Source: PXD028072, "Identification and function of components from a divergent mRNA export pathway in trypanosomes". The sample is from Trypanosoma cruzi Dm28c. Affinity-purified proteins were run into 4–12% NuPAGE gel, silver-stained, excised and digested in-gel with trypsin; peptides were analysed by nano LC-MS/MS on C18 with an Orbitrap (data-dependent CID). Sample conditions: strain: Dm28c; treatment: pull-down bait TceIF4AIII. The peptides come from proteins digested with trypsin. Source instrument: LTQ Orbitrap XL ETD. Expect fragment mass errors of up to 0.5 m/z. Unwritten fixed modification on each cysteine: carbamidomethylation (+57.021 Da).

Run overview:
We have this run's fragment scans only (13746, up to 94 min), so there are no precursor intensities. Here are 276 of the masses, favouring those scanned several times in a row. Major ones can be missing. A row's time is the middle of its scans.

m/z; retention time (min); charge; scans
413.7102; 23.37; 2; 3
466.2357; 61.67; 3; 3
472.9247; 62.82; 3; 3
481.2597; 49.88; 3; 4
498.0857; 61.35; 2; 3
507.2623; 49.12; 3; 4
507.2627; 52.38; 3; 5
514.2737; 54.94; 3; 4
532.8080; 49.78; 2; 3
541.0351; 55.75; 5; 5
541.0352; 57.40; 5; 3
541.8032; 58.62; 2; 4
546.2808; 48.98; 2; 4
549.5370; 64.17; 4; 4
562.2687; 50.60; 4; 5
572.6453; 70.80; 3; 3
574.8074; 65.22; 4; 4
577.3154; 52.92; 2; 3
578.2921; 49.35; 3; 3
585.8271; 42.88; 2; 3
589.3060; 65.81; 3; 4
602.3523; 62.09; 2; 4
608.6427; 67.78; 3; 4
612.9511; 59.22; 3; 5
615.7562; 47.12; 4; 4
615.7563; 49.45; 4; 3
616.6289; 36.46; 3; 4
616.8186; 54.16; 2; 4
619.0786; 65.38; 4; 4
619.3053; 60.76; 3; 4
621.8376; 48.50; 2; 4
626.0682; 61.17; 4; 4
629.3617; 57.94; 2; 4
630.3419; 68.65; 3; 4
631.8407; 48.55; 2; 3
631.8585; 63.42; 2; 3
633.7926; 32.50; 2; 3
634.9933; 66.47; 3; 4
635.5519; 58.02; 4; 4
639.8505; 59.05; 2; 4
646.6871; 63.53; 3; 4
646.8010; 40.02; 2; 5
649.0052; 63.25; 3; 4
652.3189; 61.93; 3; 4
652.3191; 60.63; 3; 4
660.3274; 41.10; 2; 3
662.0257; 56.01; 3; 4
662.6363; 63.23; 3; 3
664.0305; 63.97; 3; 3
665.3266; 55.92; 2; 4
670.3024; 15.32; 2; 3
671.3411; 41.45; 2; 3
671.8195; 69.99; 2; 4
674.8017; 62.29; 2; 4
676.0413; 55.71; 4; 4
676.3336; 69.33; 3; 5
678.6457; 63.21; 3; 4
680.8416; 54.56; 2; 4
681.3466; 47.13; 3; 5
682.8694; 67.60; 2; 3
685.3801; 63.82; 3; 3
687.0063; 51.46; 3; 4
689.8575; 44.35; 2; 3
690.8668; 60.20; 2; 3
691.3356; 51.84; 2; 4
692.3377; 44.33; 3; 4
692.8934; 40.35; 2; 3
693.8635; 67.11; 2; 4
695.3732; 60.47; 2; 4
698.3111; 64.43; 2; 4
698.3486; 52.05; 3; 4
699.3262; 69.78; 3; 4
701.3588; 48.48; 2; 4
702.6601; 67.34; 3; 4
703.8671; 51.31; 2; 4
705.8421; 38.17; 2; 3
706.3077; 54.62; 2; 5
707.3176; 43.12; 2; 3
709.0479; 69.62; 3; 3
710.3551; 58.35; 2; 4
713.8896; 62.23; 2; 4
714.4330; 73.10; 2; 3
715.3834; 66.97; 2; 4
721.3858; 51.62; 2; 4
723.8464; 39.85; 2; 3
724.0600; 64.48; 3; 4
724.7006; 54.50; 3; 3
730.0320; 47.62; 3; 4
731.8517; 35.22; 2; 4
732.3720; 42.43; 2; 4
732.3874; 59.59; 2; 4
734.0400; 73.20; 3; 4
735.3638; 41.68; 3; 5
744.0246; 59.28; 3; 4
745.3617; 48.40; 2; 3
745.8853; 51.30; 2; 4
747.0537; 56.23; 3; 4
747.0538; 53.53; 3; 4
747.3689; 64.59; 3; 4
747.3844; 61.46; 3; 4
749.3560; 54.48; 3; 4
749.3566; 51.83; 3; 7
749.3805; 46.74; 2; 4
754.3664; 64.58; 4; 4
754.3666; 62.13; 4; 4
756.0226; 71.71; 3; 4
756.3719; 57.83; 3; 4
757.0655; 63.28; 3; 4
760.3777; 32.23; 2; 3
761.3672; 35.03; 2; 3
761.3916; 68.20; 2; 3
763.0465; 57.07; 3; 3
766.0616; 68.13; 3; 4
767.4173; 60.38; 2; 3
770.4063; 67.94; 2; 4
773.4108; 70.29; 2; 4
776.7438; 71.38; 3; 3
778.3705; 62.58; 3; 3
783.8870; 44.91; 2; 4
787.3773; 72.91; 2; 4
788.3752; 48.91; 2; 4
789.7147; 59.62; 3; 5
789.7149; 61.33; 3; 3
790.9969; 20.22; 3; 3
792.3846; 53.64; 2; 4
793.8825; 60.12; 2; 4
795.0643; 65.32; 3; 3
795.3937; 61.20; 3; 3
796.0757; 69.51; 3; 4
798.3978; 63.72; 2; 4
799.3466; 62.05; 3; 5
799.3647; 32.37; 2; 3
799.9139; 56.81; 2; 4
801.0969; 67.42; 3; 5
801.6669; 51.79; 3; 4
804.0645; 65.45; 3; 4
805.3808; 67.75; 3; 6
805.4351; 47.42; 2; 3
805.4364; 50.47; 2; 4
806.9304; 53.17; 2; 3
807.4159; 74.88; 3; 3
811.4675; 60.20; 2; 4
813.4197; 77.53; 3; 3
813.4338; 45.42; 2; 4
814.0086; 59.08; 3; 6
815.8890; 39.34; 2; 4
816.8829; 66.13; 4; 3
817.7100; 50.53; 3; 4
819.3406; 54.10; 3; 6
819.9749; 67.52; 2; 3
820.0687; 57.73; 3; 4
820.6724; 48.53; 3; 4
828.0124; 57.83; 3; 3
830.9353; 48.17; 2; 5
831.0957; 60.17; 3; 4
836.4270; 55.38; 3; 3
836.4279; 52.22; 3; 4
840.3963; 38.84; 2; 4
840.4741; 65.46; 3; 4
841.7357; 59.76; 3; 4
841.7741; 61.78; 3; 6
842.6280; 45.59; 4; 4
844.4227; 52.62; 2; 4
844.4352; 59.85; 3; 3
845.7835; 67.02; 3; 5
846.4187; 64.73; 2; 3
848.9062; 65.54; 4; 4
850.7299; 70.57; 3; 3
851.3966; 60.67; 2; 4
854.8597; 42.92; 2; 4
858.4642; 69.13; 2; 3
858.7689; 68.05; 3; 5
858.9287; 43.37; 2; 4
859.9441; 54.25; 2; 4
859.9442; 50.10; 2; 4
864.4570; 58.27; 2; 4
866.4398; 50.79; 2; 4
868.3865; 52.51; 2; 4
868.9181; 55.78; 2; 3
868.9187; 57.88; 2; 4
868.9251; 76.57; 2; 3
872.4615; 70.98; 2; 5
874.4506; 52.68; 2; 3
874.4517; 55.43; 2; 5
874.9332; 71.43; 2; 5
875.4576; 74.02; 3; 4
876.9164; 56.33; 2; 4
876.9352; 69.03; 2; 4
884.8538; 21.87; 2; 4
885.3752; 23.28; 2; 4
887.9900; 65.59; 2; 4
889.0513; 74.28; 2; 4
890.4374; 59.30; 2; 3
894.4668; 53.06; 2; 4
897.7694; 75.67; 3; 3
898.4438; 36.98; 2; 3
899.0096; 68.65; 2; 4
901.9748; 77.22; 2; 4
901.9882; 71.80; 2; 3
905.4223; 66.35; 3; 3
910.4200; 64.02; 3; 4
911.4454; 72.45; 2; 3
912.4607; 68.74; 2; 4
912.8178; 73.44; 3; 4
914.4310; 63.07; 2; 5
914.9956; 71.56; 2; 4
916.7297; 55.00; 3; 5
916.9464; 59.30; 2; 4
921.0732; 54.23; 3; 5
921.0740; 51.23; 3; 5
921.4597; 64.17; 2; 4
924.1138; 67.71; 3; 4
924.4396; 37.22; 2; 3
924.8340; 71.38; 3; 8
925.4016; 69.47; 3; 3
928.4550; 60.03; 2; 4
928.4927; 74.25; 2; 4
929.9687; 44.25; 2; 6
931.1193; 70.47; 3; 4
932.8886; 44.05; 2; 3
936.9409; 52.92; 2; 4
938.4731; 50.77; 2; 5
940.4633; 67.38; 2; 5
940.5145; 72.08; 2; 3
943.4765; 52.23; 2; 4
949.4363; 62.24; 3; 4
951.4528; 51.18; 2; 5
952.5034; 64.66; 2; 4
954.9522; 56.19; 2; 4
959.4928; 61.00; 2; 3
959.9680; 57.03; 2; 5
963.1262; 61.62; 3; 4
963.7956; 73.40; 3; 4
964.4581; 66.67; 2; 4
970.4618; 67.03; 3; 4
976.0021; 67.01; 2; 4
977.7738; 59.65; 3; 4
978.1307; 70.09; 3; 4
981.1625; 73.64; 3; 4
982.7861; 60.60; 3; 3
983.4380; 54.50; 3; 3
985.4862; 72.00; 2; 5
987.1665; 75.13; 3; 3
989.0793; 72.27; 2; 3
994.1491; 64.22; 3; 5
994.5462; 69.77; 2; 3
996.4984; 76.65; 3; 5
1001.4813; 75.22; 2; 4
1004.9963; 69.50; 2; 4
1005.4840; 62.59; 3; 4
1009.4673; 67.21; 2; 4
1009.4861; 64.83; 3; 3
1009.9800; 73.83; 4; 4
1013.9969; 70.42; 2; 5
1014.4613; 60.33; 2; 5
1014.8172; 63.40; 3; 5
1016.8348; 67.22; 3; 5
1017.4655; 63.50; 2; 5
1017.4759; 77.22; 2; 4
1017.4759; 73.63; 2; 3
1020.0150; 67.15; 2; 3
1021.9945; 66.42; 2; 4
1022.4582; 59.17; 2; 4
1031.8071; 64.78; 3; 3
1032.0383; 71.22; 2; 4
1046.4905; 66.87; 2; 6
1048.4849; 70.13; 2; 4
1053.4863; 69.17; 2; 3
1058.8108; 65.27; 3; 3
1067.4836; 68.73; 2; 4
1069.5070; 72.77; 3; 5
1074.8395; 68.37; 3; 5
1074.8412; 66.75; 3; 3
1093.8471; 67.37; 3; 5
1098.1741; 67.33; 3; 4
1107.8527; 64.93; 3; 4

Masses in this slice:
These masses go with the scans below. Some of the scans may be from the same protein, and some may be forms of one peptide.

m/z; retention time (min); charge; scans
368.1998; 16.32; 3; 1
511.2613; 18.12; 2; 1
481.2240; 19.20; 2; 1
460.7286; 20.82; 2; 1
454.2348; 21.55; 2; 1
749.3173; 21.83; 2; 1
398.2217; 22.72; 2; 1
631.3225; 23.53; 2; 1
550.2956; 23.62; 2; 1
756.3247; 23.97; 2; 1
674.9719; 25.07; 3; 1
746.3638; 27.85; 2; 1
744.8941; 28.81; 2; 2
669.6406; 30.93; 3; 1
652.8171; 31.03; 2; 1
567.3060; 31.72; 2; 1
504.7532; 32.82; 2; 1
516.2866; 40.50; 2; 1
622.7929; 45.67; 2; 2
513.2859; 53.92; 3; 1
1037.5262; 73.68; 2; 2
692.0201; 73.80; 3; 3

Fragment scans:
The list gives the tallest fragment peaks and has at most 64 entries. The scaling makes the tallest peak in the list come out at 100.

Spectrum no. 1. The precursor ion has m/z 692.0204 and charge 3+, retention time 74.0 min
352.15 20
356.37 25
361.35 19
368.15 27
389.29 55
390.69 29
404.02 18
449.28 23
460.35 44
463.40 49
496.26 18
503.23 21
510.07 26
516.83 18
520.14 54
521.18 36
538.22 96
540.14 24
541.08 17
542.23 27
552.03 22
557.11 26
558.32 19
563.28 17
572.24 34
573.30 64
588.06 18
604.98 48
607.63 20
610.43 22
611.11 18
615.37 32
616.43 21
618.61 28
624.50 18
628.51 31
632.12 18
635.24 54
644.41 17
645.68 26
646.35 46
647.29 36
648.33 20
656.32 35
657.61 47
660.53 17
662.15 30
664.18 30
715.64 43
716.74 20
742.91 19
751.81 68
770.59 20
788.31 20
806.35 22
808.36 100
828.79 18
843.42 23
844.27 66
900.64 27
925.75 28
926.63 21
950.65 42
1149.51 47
Sequence: VGTCGSPFPDMPLAALAITR (90%)
Protein: Nucleoside phosphorylase (TCDM_03298, V5BP86)
Matched peaks: 389.29 is y3, 460.35 is y4, 463.40 is y9^2, 510.07 is b10^2, 573.30 is y5, 635.24 is y12^2, 644.41 is y6, 715.64 is y7 or b14^2, 751.81 is b15^2, 806.35 is b8, 808.36 is b16^2, 843.42 is b17^2, 925.75 is y9, 950.65 is b19^2, 1149.51 is b11

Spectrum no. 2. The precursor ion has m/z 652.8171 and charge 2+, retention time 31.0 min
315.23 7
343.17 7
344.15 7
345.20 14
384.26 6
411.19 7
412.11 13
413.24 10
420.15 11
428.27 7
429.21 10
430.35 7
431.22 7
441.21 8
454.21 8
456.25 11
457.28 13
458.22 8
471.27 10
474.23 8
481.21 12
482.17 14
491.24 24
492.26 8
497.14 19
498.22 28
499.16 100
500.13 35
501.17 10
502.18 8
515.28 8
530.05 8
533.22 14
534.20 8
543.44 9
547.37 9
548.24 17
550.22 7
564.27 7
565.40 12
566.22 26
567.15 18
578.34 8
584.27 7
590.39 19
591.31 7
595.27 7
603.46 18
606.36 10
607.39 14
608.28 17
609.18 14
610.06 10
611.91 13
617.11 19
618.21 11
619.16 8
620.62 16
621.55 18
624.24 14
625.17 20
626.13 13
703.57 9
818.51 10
Sequence: GPGGAM[Oxidation]DLVASGTR (90%)
Protein: Succinyl-CoA:3-ketoacid-coenzyme A transferase (TCDM_01578, V5DQB8)
Matched peaks: 315.23 is y3-H2O, 420.15 is y4, 491.24 is y5, 492.26 is y5 isotope, 584.27 is b7-H2O, 590.39 is y6, 591.31 is y6 isotope, 703.57 is y7, 818.51 is y8

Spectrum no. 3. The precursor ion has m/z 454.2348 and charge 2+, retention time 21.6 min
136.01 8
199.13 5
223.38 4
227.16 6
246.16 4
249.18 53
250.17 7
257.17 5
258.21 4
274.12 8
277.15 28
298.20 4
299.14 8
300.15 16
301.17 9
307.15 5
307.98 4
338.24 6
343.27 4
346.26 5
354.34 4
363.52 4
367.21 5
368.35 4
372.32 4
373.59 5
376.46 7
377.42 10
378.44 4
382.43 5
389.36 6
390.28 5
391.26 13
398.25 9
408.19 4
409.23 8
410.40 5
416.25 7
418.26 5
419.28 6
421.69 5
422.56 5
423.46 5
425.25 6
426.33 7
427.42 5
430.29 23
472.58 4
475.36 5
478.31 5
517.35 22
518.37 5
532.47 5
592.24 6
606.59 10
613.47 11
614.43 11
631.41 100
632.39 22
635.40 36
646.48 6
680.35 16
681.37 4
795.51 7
Sequence: YLNSPASR (99%)
Protein: Putative retrotransposon hot spot (RHS) protein (C4B63_403g6, A0A2V2UFS7)
Matched peaks: 249.18 is a2, 277.15 is b2, 391.26 is b3, 430.29 is y4, 478.31 is b4, 517.35 is y5, 518.37 is y5 isotope, 631.41 is y6, 632.39 is y6 isotope, 646.48 is b6

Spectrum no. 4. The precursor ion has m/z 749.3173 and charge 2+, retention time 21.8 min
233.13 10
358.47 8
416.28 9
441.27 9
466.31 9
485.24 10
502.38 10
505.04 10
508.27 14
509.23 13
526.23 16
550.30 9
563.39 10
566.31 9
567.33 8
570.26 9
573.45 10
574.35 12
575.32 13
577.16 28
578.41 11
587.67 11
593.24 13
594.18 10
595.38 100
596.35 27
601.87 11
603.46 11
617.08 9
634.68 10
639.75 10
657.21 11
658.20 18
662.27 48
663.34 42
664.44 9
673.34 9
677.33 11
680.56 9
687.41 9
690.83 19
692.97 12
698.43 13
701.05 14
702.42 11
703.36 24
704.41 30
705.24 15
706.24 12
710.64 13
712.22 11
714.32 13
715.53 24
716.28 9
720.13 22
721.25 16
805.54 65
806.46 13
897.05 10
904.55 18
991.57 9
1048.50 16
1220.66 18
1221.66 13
Sequence: YNGDGSVACESNPK (99%)
Protein: Succinyl-CoA:3-ketoacid-coenzyme A transferase (TCDM_01578, V5DQB8)
Matched peaks: 358.47 is y3, 566.31 is a6, 574.35 is y5, 577.16 is b6-NH3, 805.54 is y7, 806.46 is y7 isotope, 904.55 is y8, 991.57 is y9, 1048.50 is y10, 1220.66 is y12, 1221.66 is y12 isotope

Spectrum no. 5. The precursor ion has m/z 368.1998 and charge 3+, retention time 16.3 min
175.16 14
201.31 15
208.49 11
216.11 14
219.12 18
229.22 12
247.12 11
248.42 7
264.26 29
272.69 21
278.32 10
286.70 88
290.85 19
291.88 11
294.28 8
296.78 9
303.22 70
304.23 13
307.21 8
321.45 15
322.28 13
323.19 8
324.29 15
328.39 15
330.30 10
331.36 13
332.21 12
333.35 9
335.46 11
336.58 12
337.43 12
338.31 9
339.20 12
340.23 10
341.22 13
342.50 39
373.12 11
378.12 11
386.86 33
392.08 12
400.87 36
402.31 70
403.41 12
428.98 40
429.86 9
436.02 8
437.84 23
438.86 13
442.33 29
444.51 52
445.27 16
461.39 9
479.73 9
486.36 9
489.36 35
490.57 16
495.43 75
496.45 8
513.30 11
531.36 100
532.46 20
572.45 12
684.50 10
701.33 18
Sequence: SKDLQEVQR (99%)
Protein: Nucleoside phosphorylase (TCDM_03298, V5BP86)
Matched peaks: 175.16 is y1, 216.11 is b2, 286.70 is b5^2, 303.22 is y2, 330.30 is y5^2, 386.86 is y6^2, 400.87 is b7^2, 402.31 is y3, 403.41 is y3 isotope, 444.51 is y7^2, 531.36 is y4, 532.46 is y4 isotope, 572.45 is b5, 701.33 is b6

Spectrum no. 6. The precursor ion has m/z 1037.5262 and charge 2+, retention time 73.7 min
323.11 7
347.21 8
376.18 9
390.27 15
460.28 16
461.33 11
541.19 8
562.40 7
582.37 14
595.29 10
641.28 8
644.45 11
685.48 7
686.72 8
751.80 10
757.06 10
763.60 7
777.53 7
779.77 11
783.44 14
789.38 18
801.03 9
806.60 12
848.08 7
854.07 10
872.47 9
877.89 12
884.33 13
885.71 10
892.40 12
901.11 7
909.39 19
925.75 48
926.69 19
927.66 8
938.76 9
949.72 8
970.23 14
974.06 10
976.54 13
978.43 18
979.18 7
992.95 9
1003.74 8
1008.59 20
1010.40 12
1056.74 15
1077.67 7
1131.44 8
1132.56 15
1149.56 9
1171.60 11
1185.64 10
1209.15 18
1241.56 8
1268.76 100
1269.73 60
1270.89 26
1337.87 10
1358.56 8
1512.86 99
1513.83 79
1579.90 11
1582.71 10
The same neutral mass as scan 1, in a different charge state and at about the same time. Shared peaks include that scan's b8, b11, y4, y6 and y9.
Sequence: VGTCGSPFPDMPLAALAITR (90%)
Protein: Nucleoside phosphorylase (TCDM_03298, V5BP86)
Matched peaks: 390.27 is a4, 460.28 is y4, 562.40 is b6, 641.28 is b7-H2O, 644.45 is y6, 757.06 is y14^2, 806.60 is b8, 925.75 is y9, 926.69 is y9 isotope, 1056.74 is y10, 1131.44 is b11-H2O, 1149.56 is b11, 1171.60 is y11, 1268.76 is y12, 1269.73 is y12 isotope, 1512.86 is y14, 1513.83 is y14 isotope

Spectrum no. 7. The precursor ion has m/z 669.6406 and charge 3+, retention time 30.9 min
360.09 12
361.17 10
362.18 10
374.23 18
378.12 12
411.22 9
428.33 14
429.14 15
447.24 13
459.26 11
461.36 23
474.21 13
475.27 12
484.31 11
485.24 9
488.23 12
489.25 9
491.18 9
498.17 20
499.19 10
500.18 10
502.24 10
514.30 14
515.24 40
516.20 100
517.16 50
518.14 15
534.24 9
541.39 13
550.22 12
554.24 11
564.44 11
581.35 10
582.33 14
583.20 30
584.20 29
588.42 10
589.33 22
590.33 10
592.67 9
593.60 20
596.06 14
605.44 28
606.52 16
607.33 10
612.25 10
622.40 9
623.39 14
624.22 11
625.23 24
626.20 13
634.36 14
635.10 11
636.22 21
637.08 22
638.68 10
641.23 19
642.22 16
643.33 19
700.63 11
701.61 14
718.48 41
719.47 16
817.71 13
Sequence: KADNTIEMDDGVEQSGAAR (90%)
Protein: Putative retrotransposon hot spot (RHS) protein (C4B63_403g6, A0A2V2UFS7)
Matched peaks: 374.23 is y4, 429.14 is b4, 461.36 is y5, 589.33 is y6, 590.33 is y6 isotope, 596.06 is b11^2, 643.33 is b6, 718.48 is y7, 719.47 is y7 isotope

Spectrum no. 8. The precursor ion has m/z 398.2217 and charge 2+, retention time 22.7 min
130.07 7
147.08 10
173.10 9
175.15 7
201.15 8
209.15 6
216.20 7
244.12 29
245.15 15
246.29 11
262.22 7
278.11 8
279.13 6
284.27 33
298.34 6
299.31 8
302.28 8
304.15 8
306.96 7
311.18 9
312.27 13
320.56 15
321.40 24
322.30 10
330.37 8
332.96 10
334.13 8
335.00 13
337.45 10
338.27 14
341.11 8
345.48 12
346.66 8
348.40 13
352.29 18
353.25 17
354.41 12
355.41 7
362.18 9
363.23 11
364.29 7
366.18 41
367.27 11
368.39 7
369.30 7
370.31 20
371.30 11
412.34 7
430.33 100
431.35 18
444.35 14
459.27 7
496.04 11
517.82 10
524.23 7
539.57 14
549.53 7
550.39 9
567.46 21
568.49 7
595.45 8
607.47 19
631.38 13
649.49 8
Sequence: STYVVAR (90%)
Protein: Uncharacterized protein (TCDM_08132, V5BHE7)
Matched peaks: 175.15 is y1, 246.29 is y2, 345.48 is y3, 352.29 is b3, 444.35 is y4, 550.39 is b5, 607.47 is y5

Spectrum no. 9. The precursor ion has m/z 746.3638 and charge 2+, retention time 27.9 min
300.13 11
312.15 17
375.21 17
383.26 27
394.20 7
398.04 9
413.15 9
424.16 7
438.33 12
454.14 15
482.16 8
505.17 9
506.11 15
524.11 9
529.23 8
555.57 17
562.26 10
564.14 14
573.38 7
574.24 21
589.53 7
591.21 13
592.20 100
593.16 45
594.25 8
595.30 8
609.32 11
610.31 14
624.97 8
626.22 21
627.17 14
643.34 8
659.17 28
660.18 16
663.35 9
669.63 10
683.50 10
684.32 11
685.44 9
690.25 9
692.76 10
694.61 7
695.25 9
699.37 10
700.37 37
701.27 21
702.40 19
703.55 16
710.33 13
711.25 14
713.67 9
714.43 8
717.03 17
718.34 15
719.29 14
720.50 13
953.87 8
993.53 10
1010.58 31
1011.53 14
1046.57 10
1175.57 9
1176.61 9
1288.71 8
Sequence: [Gln->pyro-Glu]-QEAAVGNHQQELGK (99%)
Protein: Putative retrotransposon hot spot (RHS) protein (C4B63_403g6, A0A2V2UFS7)
Matched peaks: 300.13 is y3-NH3, 312.15 is b3, 383.26 is b4, 454.14 is a5, 482.16 is b5, 555.57 is y10^2, 574.24 is y5, 684.32 is y6-H2O, 993.53 is y9-NH3, 1010.58 is y9, 1011.53 is y9 isotope, 1046.57 is b10, 1175.57 is b11, 1288.71 is b12

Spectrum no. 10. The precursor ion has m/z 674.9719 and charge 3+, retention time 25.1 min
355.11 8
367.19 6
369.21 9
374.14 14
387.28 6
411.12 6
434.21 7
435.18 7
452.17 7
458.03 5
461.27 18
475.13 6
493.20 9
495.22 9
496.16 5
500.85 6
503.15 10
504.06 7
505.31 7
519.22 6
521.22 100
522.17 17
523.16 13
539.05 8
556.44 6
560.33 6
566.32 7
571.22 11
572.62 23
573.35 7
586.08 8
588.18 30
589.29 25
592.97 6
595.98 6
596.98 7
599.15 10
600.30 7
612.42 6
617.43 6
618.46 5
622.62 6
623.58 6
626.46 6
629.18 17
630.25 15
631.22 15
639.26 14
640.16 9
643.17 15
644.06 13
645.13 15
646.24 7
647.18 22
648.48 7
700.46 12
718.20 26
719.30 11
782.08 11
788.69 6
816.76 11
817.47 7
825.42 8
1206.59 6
Against scan 7, this peptide measures about 15.99 Da heavier. Shared peaks include scan 7's b6, y4, y5 and y7.
Sequence: KADNTIEM[Oxidation]DDGVEQSGAAR (90%)
Protein: Putative retrotransposon hot spot (RHS) protein (C4B63_403g6, A0A2V2UFS7)
Matched peaks: 374.14 is y4, 411.12 is b4-H2O, 461.27 is y5, 495.22 is y10^2, 571.22 is y6-H2O, 643.17 is b6, 718.20 is y7, 719.30 is y7 isotope, 782.08 is b14^2, 817.47 is y8, 825.42 is b15^2, 1206.59 is b11

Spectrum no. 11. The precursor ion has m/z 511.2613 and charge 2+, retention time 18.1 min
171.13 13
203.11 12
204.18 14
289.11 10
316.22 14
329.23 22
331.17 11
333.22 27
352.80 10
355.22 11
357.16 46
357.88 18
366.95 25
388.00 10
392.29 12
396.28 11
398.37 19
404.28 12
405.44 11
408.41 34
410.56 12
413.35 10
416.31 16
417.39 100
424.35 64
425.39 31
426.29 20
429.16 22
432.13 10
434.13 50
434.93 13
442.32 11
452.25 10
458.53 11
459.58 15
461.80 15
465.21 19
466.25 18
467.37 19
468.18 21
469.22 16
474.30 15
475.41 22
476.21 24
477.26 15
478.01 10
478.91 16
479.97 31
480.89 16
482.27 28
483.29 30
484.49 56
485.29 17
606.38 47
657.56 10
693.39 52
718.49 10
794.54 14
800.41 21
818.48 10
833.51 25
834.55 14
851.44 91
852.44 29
Sequence: GLGTSTTAEGK (99%)
Protein: a variant or close relative of DNA topoisomerase 2 (TOP2, P30190)
Matched peaks: 171.13 is b2, 204.18 is y2, 316.22 is y3-NH3, 329.23 is b4, 333.22 is y3, 404.28 is y4, 416.31 is b5, 606.38 is y6, 693.39 is y7, 794.54 is y8, 800.41 is b9-H2O, 818.48 is b9, 851.44 is y9, 852.44 is y9 isotope

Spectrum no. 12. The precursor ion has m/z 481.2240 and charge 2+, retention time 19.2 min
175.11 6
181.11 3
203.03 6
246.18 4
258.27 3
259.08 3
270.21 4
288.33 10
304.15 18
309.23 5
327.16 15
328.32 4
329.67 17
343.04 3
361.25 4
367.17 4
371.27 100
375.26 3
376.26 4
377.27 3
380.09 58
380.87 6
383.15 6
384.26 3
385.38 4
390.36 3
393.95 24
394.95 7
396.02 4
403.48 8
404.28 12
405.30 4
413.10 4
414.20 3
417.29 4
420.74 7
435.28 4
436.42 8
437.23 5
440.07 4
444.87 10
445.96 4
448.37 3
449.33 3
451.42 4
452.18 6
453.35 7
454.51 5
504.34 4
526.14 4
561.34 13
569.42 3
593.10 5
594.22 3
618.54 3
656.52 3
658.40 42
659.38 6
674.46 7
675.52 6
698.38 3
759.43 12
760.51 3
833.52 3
Sequence: AMTPGEEAR (99%)
Protein: Succinyl-CoA:3-ketoacid-coenzyme A transferase (TCDM_01578, V5DQB8)
Matched peaks: 203.03 is b2, 246.18 is y2, 304.15 is b3, 329.67 is y6^2, 371.27 is y7-H2O^2, 375.26 is y3, 380.09 is y7^2, 383.15 is b4-H2O, 504.34 is y4, 561.34 is y5, 658.40 is y6, 659.38 is y6 isotope, 698.38 is b7-H2O, 759.43 is y7, 760.51 is y7 isotope

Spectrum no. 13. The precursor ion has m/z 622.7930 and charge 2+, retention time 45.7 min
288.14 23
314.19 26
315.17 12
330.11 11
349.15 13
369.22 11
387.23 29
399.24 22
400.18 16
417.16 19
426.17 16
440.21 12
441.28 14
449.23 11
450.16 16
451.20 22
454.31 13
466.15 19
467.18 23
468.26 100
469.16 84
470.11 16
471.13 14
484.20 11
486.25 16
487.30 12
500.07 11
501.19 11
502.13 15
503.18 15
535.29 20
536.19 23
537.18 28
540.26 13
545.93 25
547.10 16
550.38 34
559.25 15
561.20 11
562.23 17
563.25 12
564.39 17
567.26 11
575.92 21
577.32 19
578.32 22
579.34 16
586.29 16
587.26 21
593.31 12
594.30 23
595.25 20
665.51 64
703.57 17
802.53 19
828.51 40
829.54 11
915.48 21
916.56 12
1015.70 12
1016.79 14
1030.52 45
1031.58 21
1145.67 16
Sequence: VDDSYDYVLR (99%)
Protein: DNA topoisomerase 2 (TOP2, P30190)
Matched peaks: 288.14 is y2, 330.11 is b3, 387.23 is y3, 399.24 is b4-H2O, 417.16 is b4, 550.38 is y4, 562.23 is b5-H2O, 665.51 is y5, 828.51 is y6, 829.54 is y6 isotope, 915.48 is y7, 916.56 is y7 isotope, 1030.52 is y8, 1031.58 is y8 isotope, 1145.67 is y9

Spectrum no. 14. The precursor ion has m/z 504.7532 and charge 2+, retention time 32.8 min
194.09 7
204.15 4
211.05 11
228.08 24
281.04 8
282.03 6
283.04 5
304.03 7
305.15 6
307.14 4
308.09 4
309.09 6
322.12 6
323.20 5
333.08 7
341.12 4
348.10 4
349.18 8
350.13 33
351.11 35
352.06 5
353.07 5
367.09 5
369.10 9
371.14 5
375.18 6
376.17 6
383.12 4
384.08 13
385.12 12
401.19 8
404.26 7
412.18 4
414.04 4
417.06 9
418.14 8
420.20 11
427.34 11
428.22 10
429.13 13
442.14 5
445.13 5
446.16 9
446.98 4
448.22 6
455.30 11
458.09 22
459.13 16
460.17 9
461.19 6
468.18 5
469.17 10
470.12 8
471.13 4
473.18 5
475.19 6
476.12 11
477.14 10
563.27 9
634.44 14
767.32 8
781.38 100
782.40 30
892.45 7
Sequence: VQFDVSEGK (99%)
Protein: Nucleoside phosphorylase (TCDM_03298, V5BP86)
Matched peaks: 204.15 is y2, 211.05 is b2-NH3, 228.08 is b2, 333.08 is y3, 375.18 is b3, 420.20 is y4, 455.30 is y8^2, 473.18 is b4-NH3, 634.44 is y6, 781.38 is y7, 782.40 is y7 isotope, 892.45 is y8-NH3

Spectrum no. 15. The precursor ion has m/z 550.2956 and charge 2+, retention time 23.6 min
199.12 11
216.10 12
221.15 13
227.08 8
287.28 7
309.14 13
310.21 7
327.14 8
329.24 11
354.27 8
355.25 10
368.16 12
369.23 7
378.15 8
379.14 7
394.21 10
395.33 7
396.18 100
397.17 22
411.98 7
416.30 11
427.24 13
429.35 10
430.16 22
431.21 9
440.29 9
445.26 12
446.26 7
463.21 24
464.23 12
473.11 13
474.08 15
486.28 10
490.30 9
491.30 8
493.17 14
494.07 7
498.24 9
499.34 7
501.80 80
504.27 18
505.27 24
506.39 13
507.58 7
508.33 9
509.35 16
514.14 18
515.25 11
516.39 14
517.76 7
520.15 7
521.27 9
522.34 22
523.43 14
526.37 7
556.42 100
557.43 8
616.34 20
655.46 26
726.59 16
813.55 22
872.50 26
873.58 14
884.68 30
Sequence: SQASAVPQGVR (99%)
Protein: a variant or close relative of Putative retrotransposon hot spot (RHS) protein (C4B63_403g6, A0A2V2UFS7)
Matched peaks: 199.12 is b2-NH3, 216.10 is b2, 287.28 is b3, 427.24 is b5-H2O, 445.26 is b5, 526.37 is b6-H2O, 556.42 is y5, 557.43 is y5 isotope, 655.46 is y6, 726.59 is y7, 813.55 is y8, 884.68 is y9

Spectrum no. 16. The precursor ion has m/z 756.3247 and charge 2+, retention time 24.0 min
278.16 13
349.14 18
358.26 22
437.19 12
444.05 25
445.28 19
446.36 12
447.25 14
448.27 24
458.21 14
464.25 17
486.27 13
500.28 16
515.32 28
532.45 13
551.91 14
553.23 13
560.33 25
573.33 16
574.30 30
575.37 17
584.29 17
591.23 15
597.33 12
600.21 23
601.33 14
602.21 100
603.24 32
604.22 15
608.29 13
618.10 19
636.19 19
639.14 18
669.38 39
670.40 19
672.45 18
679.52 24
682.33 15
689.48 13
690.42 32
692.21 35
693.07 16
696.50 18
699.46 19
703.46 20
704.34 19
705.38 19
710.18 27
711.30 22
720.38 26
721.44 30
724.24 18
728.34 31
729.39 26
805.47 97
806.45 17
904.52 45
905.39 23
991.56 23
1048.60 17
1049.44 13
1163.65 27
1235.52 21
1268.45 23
Sequence: YNADGSVACESNPK (99%)
Protein: a variant or close relative of Succinyl-CoA:3-ketoacid-coenzyme A transferase (TCDM_01578, V5DQB8)
Matched peaks: 278.16 is b2, 349.14 is b3, 358.26 is y3, 447.25 is b4-NH3, 464.25 is b4, 574.30 is y5, 591.23 is b6-NH3, 608.29 is b6, 618.10 is y12^2, 805.47 is y7, 806.45 is y7 isotope, 904.52 is y8, 905.39 is y8 isotope, 991.56 is y9, 1048.60 is y10, 1049.44 is y10 isotope, 1163.65 is y11, 1268.45 is b12

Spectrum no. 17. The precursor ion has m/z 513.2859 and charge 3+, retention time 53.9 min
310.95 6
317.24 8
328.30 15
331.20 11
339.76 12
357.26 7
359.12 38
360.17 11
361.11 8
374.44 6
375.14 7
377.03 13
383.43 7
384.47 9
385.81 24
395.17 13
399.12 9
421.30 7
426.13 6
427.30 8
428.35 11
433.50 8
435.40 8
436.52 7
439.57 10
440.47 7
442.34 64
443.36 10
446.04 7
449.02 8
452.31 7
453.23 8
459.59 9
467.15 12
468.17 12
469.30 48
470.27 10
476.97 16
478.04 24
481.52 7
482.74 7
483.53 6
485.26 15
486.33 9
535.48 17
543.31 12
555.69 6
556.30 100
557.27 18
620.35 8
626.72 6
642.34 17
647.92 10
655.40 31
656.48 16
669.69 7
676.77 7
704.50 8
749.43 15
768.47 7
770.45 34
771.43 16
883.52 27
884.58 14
Sequence: no confident match

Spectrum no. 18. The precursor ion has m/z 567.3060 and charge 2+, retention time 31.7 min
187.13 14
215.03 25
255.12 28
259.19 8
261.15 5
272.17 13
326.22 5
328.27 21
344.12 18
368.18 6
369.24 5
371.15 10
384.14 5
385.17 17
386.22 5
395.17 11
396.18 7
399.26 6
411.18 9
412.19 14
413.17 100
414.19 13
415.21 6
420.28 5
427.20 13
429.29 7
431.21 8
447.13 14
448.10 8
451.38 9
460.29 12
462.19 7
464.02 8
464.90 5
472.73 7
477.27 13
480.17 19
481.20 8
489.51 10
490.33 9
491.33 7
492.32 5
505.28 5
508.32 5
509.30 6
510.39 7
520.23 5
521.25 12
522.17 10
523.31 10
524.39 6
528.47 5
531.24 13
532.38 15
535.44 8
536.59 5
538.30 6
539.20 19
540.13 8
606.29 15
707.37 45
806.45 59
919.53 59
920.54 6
Sequence: TLIVTEGDSAK (99%)
Protein: DNA topoisomerase 2 (TOP2, P30190)
Matched peaks: 187.13 is a2, 215.03 is b2, 328.27 is b3, 399.26 is a4, 420.28 is y4, 427.20 is b4, 460.29 is y5-NH3 or y9^2, 477.27 is y5, 510.39 is b5-H2O, 528.47 is b5, 606.29 is y6, 707.37 is y7, 806.45 is y8, 919.53 is y9, 920.54 is y9 isotope

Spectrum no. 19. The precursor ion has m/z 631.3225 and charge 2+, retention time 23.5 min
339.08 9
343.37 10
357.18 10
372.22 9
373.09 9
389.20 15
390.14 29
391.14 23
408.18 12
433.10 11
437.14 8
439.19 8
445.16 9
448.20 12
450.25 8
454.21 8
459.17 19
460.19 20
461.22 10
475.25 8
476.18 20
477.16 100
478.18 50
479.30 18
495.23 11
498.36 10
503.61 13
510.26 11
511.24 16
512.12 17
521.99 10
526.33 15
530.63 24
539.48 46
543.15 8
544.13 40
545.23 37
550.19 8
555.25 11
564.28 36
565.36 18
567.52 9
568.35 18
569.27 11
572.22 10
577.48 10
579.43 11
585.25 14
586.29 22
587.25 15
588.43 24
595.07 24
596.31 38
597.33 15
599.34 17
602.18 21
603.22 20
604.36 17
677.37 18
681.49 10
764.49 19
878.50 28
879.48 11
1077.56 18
Sequence: ALAQNSLSSDQK (99%)
Protein: DNA topoisomerase 2 (TOP2, P30190)
Matched peaks: 372.22 is y3-H2O, 390.14 is y3, 460.19 is y4-NH3, 477.16 is y4, 498.36 is b5, 539.48 is y10^2, 564.28 is y5, 565.36 is y5 isotope, 568.35 is b6-NH3, 585.25 is b6, 677.37 is y6, 764.49 is y7, 878.50 is y8, 879.48 is y8 isotope, 1077.56 is y10

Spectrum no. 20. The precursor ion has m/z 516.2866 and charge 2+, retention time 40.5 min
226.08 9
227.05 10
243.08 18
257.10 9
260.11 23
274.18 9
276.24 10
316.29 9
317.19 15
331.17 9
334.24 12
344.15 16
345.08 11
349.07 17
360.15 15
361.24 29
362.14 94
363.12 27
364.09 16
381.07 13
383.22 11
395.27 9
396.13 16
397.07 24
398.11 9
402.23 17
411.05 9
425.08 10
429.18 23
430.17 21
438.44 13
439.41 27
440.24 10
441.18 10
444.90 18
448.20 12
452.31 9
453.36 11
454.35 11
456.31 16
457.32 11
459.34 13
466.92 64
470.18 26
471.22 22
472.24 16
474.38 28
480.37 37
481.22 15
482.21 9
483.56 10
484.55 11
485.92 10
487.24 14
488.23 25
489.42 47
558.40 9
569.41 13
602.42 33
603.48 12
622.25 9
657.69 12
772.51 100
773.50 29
Sequence: VCGLQLSVR (99%)
Protein: Paraflagellar rod protein 2 (C4B63_55g48, A0A2V2V0W2)
Matched peaks: 260.11 is b2, 274.18 is y2, 317.19 is b3, 361.24 is y3, 456.31 is y4-H2O, 466.92 is y8^2, 474.38 is y4, 602.42 is y5, 603.48 is y5 isotope, 772.51 is y7, 773.50 is y7 isotope

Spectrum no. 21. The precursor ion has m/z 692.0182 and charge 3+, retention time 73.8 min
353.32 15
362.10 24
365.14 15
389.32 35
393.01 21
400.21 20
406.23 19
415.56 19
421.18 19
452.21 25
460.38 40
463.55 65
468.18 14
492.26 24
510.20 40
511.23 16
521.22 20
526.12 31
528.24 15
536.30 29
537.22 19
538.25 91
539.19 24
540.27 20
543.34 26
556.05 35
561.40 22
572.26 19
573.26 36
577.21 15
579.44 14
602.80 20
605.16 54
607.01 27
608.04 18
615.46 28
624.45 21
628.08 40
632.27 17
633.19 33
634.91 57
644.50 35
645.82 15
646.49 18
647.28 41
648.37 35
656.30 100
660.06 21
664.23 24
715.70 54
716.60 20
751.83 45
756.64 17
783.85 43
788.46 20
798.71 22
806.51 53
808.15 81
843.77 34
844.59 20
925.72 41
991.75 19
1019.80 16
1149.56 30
Same neutral mass as scan 6, at another charge and at about the same time. The peaks in common include scan 6's b8, b11, y4, y6 and y9.
Sequence: VGTCGSPFPDMPLAALAITR (90%)
Protein: Nucleoside phosphorylase (TCDM_03298, V5BP86)
Matched peaks: 389.32 is y3, 400.21 is b4-H2O, 460.38 is y4, 463.55 is y9^2, 510.20 is b10^2, 634.91 is y12^2, 644.50 is y6, 715.70 is y7 or b14^2, 751.83 is b15^2, 788.46 is b8-H2O, 806.51 is b8, 808.15 is b16^2, 843.77 is b17^2, 925.72 is y9, 1149.56 is b11

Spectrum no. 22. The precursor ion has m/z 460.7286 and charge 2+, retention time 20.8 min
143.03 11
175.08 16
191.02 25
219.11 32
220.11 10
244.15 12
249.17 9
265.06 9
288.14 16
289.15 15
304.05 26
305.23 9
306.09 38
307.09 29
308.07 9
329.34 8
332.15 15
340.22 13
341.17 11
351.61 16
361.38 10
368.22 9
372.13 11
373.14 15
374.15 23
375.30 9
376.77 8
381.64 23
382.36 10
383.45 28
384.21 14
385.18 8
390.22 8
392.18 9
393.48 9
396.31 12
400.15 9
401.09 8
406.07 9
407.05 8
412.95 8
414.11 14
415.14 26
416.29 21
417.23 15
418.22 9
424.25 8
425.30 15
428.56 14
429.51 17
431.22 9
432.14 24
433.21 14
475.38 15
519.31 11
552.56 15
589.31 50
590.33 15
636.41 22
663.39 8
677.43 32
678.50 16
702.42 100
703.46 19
Sequence: SMINGEAAK (99%)
Protein: DNA topoisomerase 2 (TOP2, P30190)
Matched peaks: 191.02 is a2, 219.11 is b2, 332.15 is b3, 589.31 is y6, 590.33 is y6 isotope, 702.42 is y7, 703.46 is y7 isotope

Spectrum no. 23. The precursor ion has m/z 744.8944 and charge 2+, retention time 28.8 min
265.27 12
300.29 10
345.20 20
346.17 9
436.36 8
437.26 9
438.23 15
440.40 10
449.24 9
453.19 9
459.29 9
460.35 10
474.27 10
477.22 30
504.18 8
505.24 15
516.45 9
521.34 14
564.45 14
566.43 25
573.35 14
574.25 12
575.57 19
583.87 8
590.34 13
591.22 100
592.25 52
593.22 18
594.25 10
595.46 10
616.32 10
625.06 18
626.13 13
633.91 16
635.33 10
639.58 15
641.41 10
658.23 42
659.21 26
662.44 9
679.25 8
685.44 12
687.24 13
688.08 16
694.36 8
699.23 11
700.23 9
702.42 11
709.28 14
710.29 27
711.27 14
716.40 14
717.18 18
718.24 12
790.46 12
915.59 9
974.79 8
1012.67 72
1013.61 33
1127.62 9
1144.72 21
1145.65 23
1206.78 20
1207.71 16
Sequence: NPAGHPTEAVGLPTK (99%)
Protein: Putative retrotransposon hot spot (RHS) protein (C4B63_403g6, A0A2V2UFS7)
Matched peaks: 265.27 is b3-H2O, 345.20 is y3, 440.40 is y4-H2O, 449.24 is a5, 459.29 is b5-H2O, 460.35 is b5-NH3, 477.22 is b5, 575.57 is y11^2, 639.58 is y13^2, 685.44 is y7, 688.08 is y14^2, 915.59 is y9, 1012.67 is y10, 1013.61 is y10 isotope, 1127.62 is b12-NH3, 1144.72 is b12, 1206.78 is y12, 1207.71 is y12 isotope

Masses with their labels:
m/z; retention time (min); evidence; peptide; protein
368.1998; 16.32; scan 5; SKDLQEVQR; Nucleoside phosphorylase (V5BP86)
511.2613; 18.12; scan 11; GLGTSTTAEGK; a variant or close relative of TOP2
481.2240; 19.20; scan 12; AMTPGEEAR; Succinyl-CoA:3-ketoacid-coenzyme A transferase (V5DQB8)
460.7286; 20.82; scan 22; SMINGEAAK; TOP2
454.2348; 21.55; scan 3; YLNSPASR; Putative retrotransposon hot spot (RHS) protein (A0A2V2UFS7)
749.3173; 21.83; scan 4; YNGDGSVACESNPK; Succinyl-CoA:3-ketoacid-coenzyme A transferase (V5DQB8)
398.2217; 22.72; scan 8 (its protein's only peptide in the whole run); STYVVAR; Uncharacterized protein (V5BHE7) (rests on one peptide)
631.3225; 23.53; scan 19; ALAQNSLSSDQK; TOP2
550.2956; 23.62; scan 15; SQASAVPQGVR; a variant or close relative of Putative retrotransposon hot spot (RHS) protein (A0A2V2UFS7)
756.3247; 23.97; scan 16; YNADGSVACESNPK; a variant or close relative of Succinyl-CoA:3-ketoacid-coenzyme A transferase (V5DQB8)
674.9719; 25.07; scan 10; KADNTIEM[Oxidation]DDGVEQSGAAR; Putative retrotransposon hot spot (RHS) protein (A0A2V2UFS7)
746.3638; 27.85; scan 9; [Gln->pyro-Glu]-QEAAVGNHQQELGK; Putative retrotransposon hot spot (RHS) protein (A0A2V2UFS7)
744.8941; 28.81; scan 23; NPAGHPTEAVGLPTK; Putative retrotransposon hot spot (RHS) protein (A0A2V2UFS7)
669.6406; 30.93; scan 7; KADNTIEMDDGVEQSGAAR; Putative retrotransposon hot spot (RHS) protein (A0A2V2UFS7)
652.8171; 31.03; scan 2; GPGGAM[Oxidation]DLVASGTR; Succinyl-CoA:3-ketoacid-coenzyme A transferase (V5DQB8)
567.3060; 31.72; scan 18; TLIVTEGDSAK; TOP2
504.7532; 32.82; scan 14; VQFDVSEGK; Nucleoside phosphorylase (V5BP86)
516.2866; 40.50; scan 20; VCGLQLSVR; Paraflagellar rod protein 2 (A0A2V2V0W2)
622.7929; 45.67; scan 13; VDDSYDYVLR; TOP2
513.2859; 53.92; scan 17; no label; -
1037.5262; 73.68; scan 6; VGTCGSPFPDMPLAALAITR; Nucleoside phosphorylase (V5BP86)
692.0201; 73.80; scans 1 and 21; VGTCGSPFPDMPLAALAITR; Nucleoside phosphorylase (V5BP86)

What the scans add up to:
- Scans 1, 5, 6, 14 and 21: 3 peptides of Nucleoside phosphorylase (TCDM_03298, V5BP86). These scans cover residues 138-157, 178-186 and 270-278 of its 344 residues.
- Scans 2, 4, 12 and 16: 4 peptides of Succinyl-CoA:3-ketoacid-coenzyme A transferase (TCDM_01578, V5DQB8) or of its close relatives.
- Scans 3, 7, 9, 10, 15 and 23: 5 peptides of Putative retrotransposon hot spot (RHS) protein (C4B63_403g6, A0A2V2UFS7) or of its close relatives.
- Scans 11, 13, 18, 19 and 22: 5 peptides of DNA topoisomerase 2 (TOP2, P30190) or of its close relatives.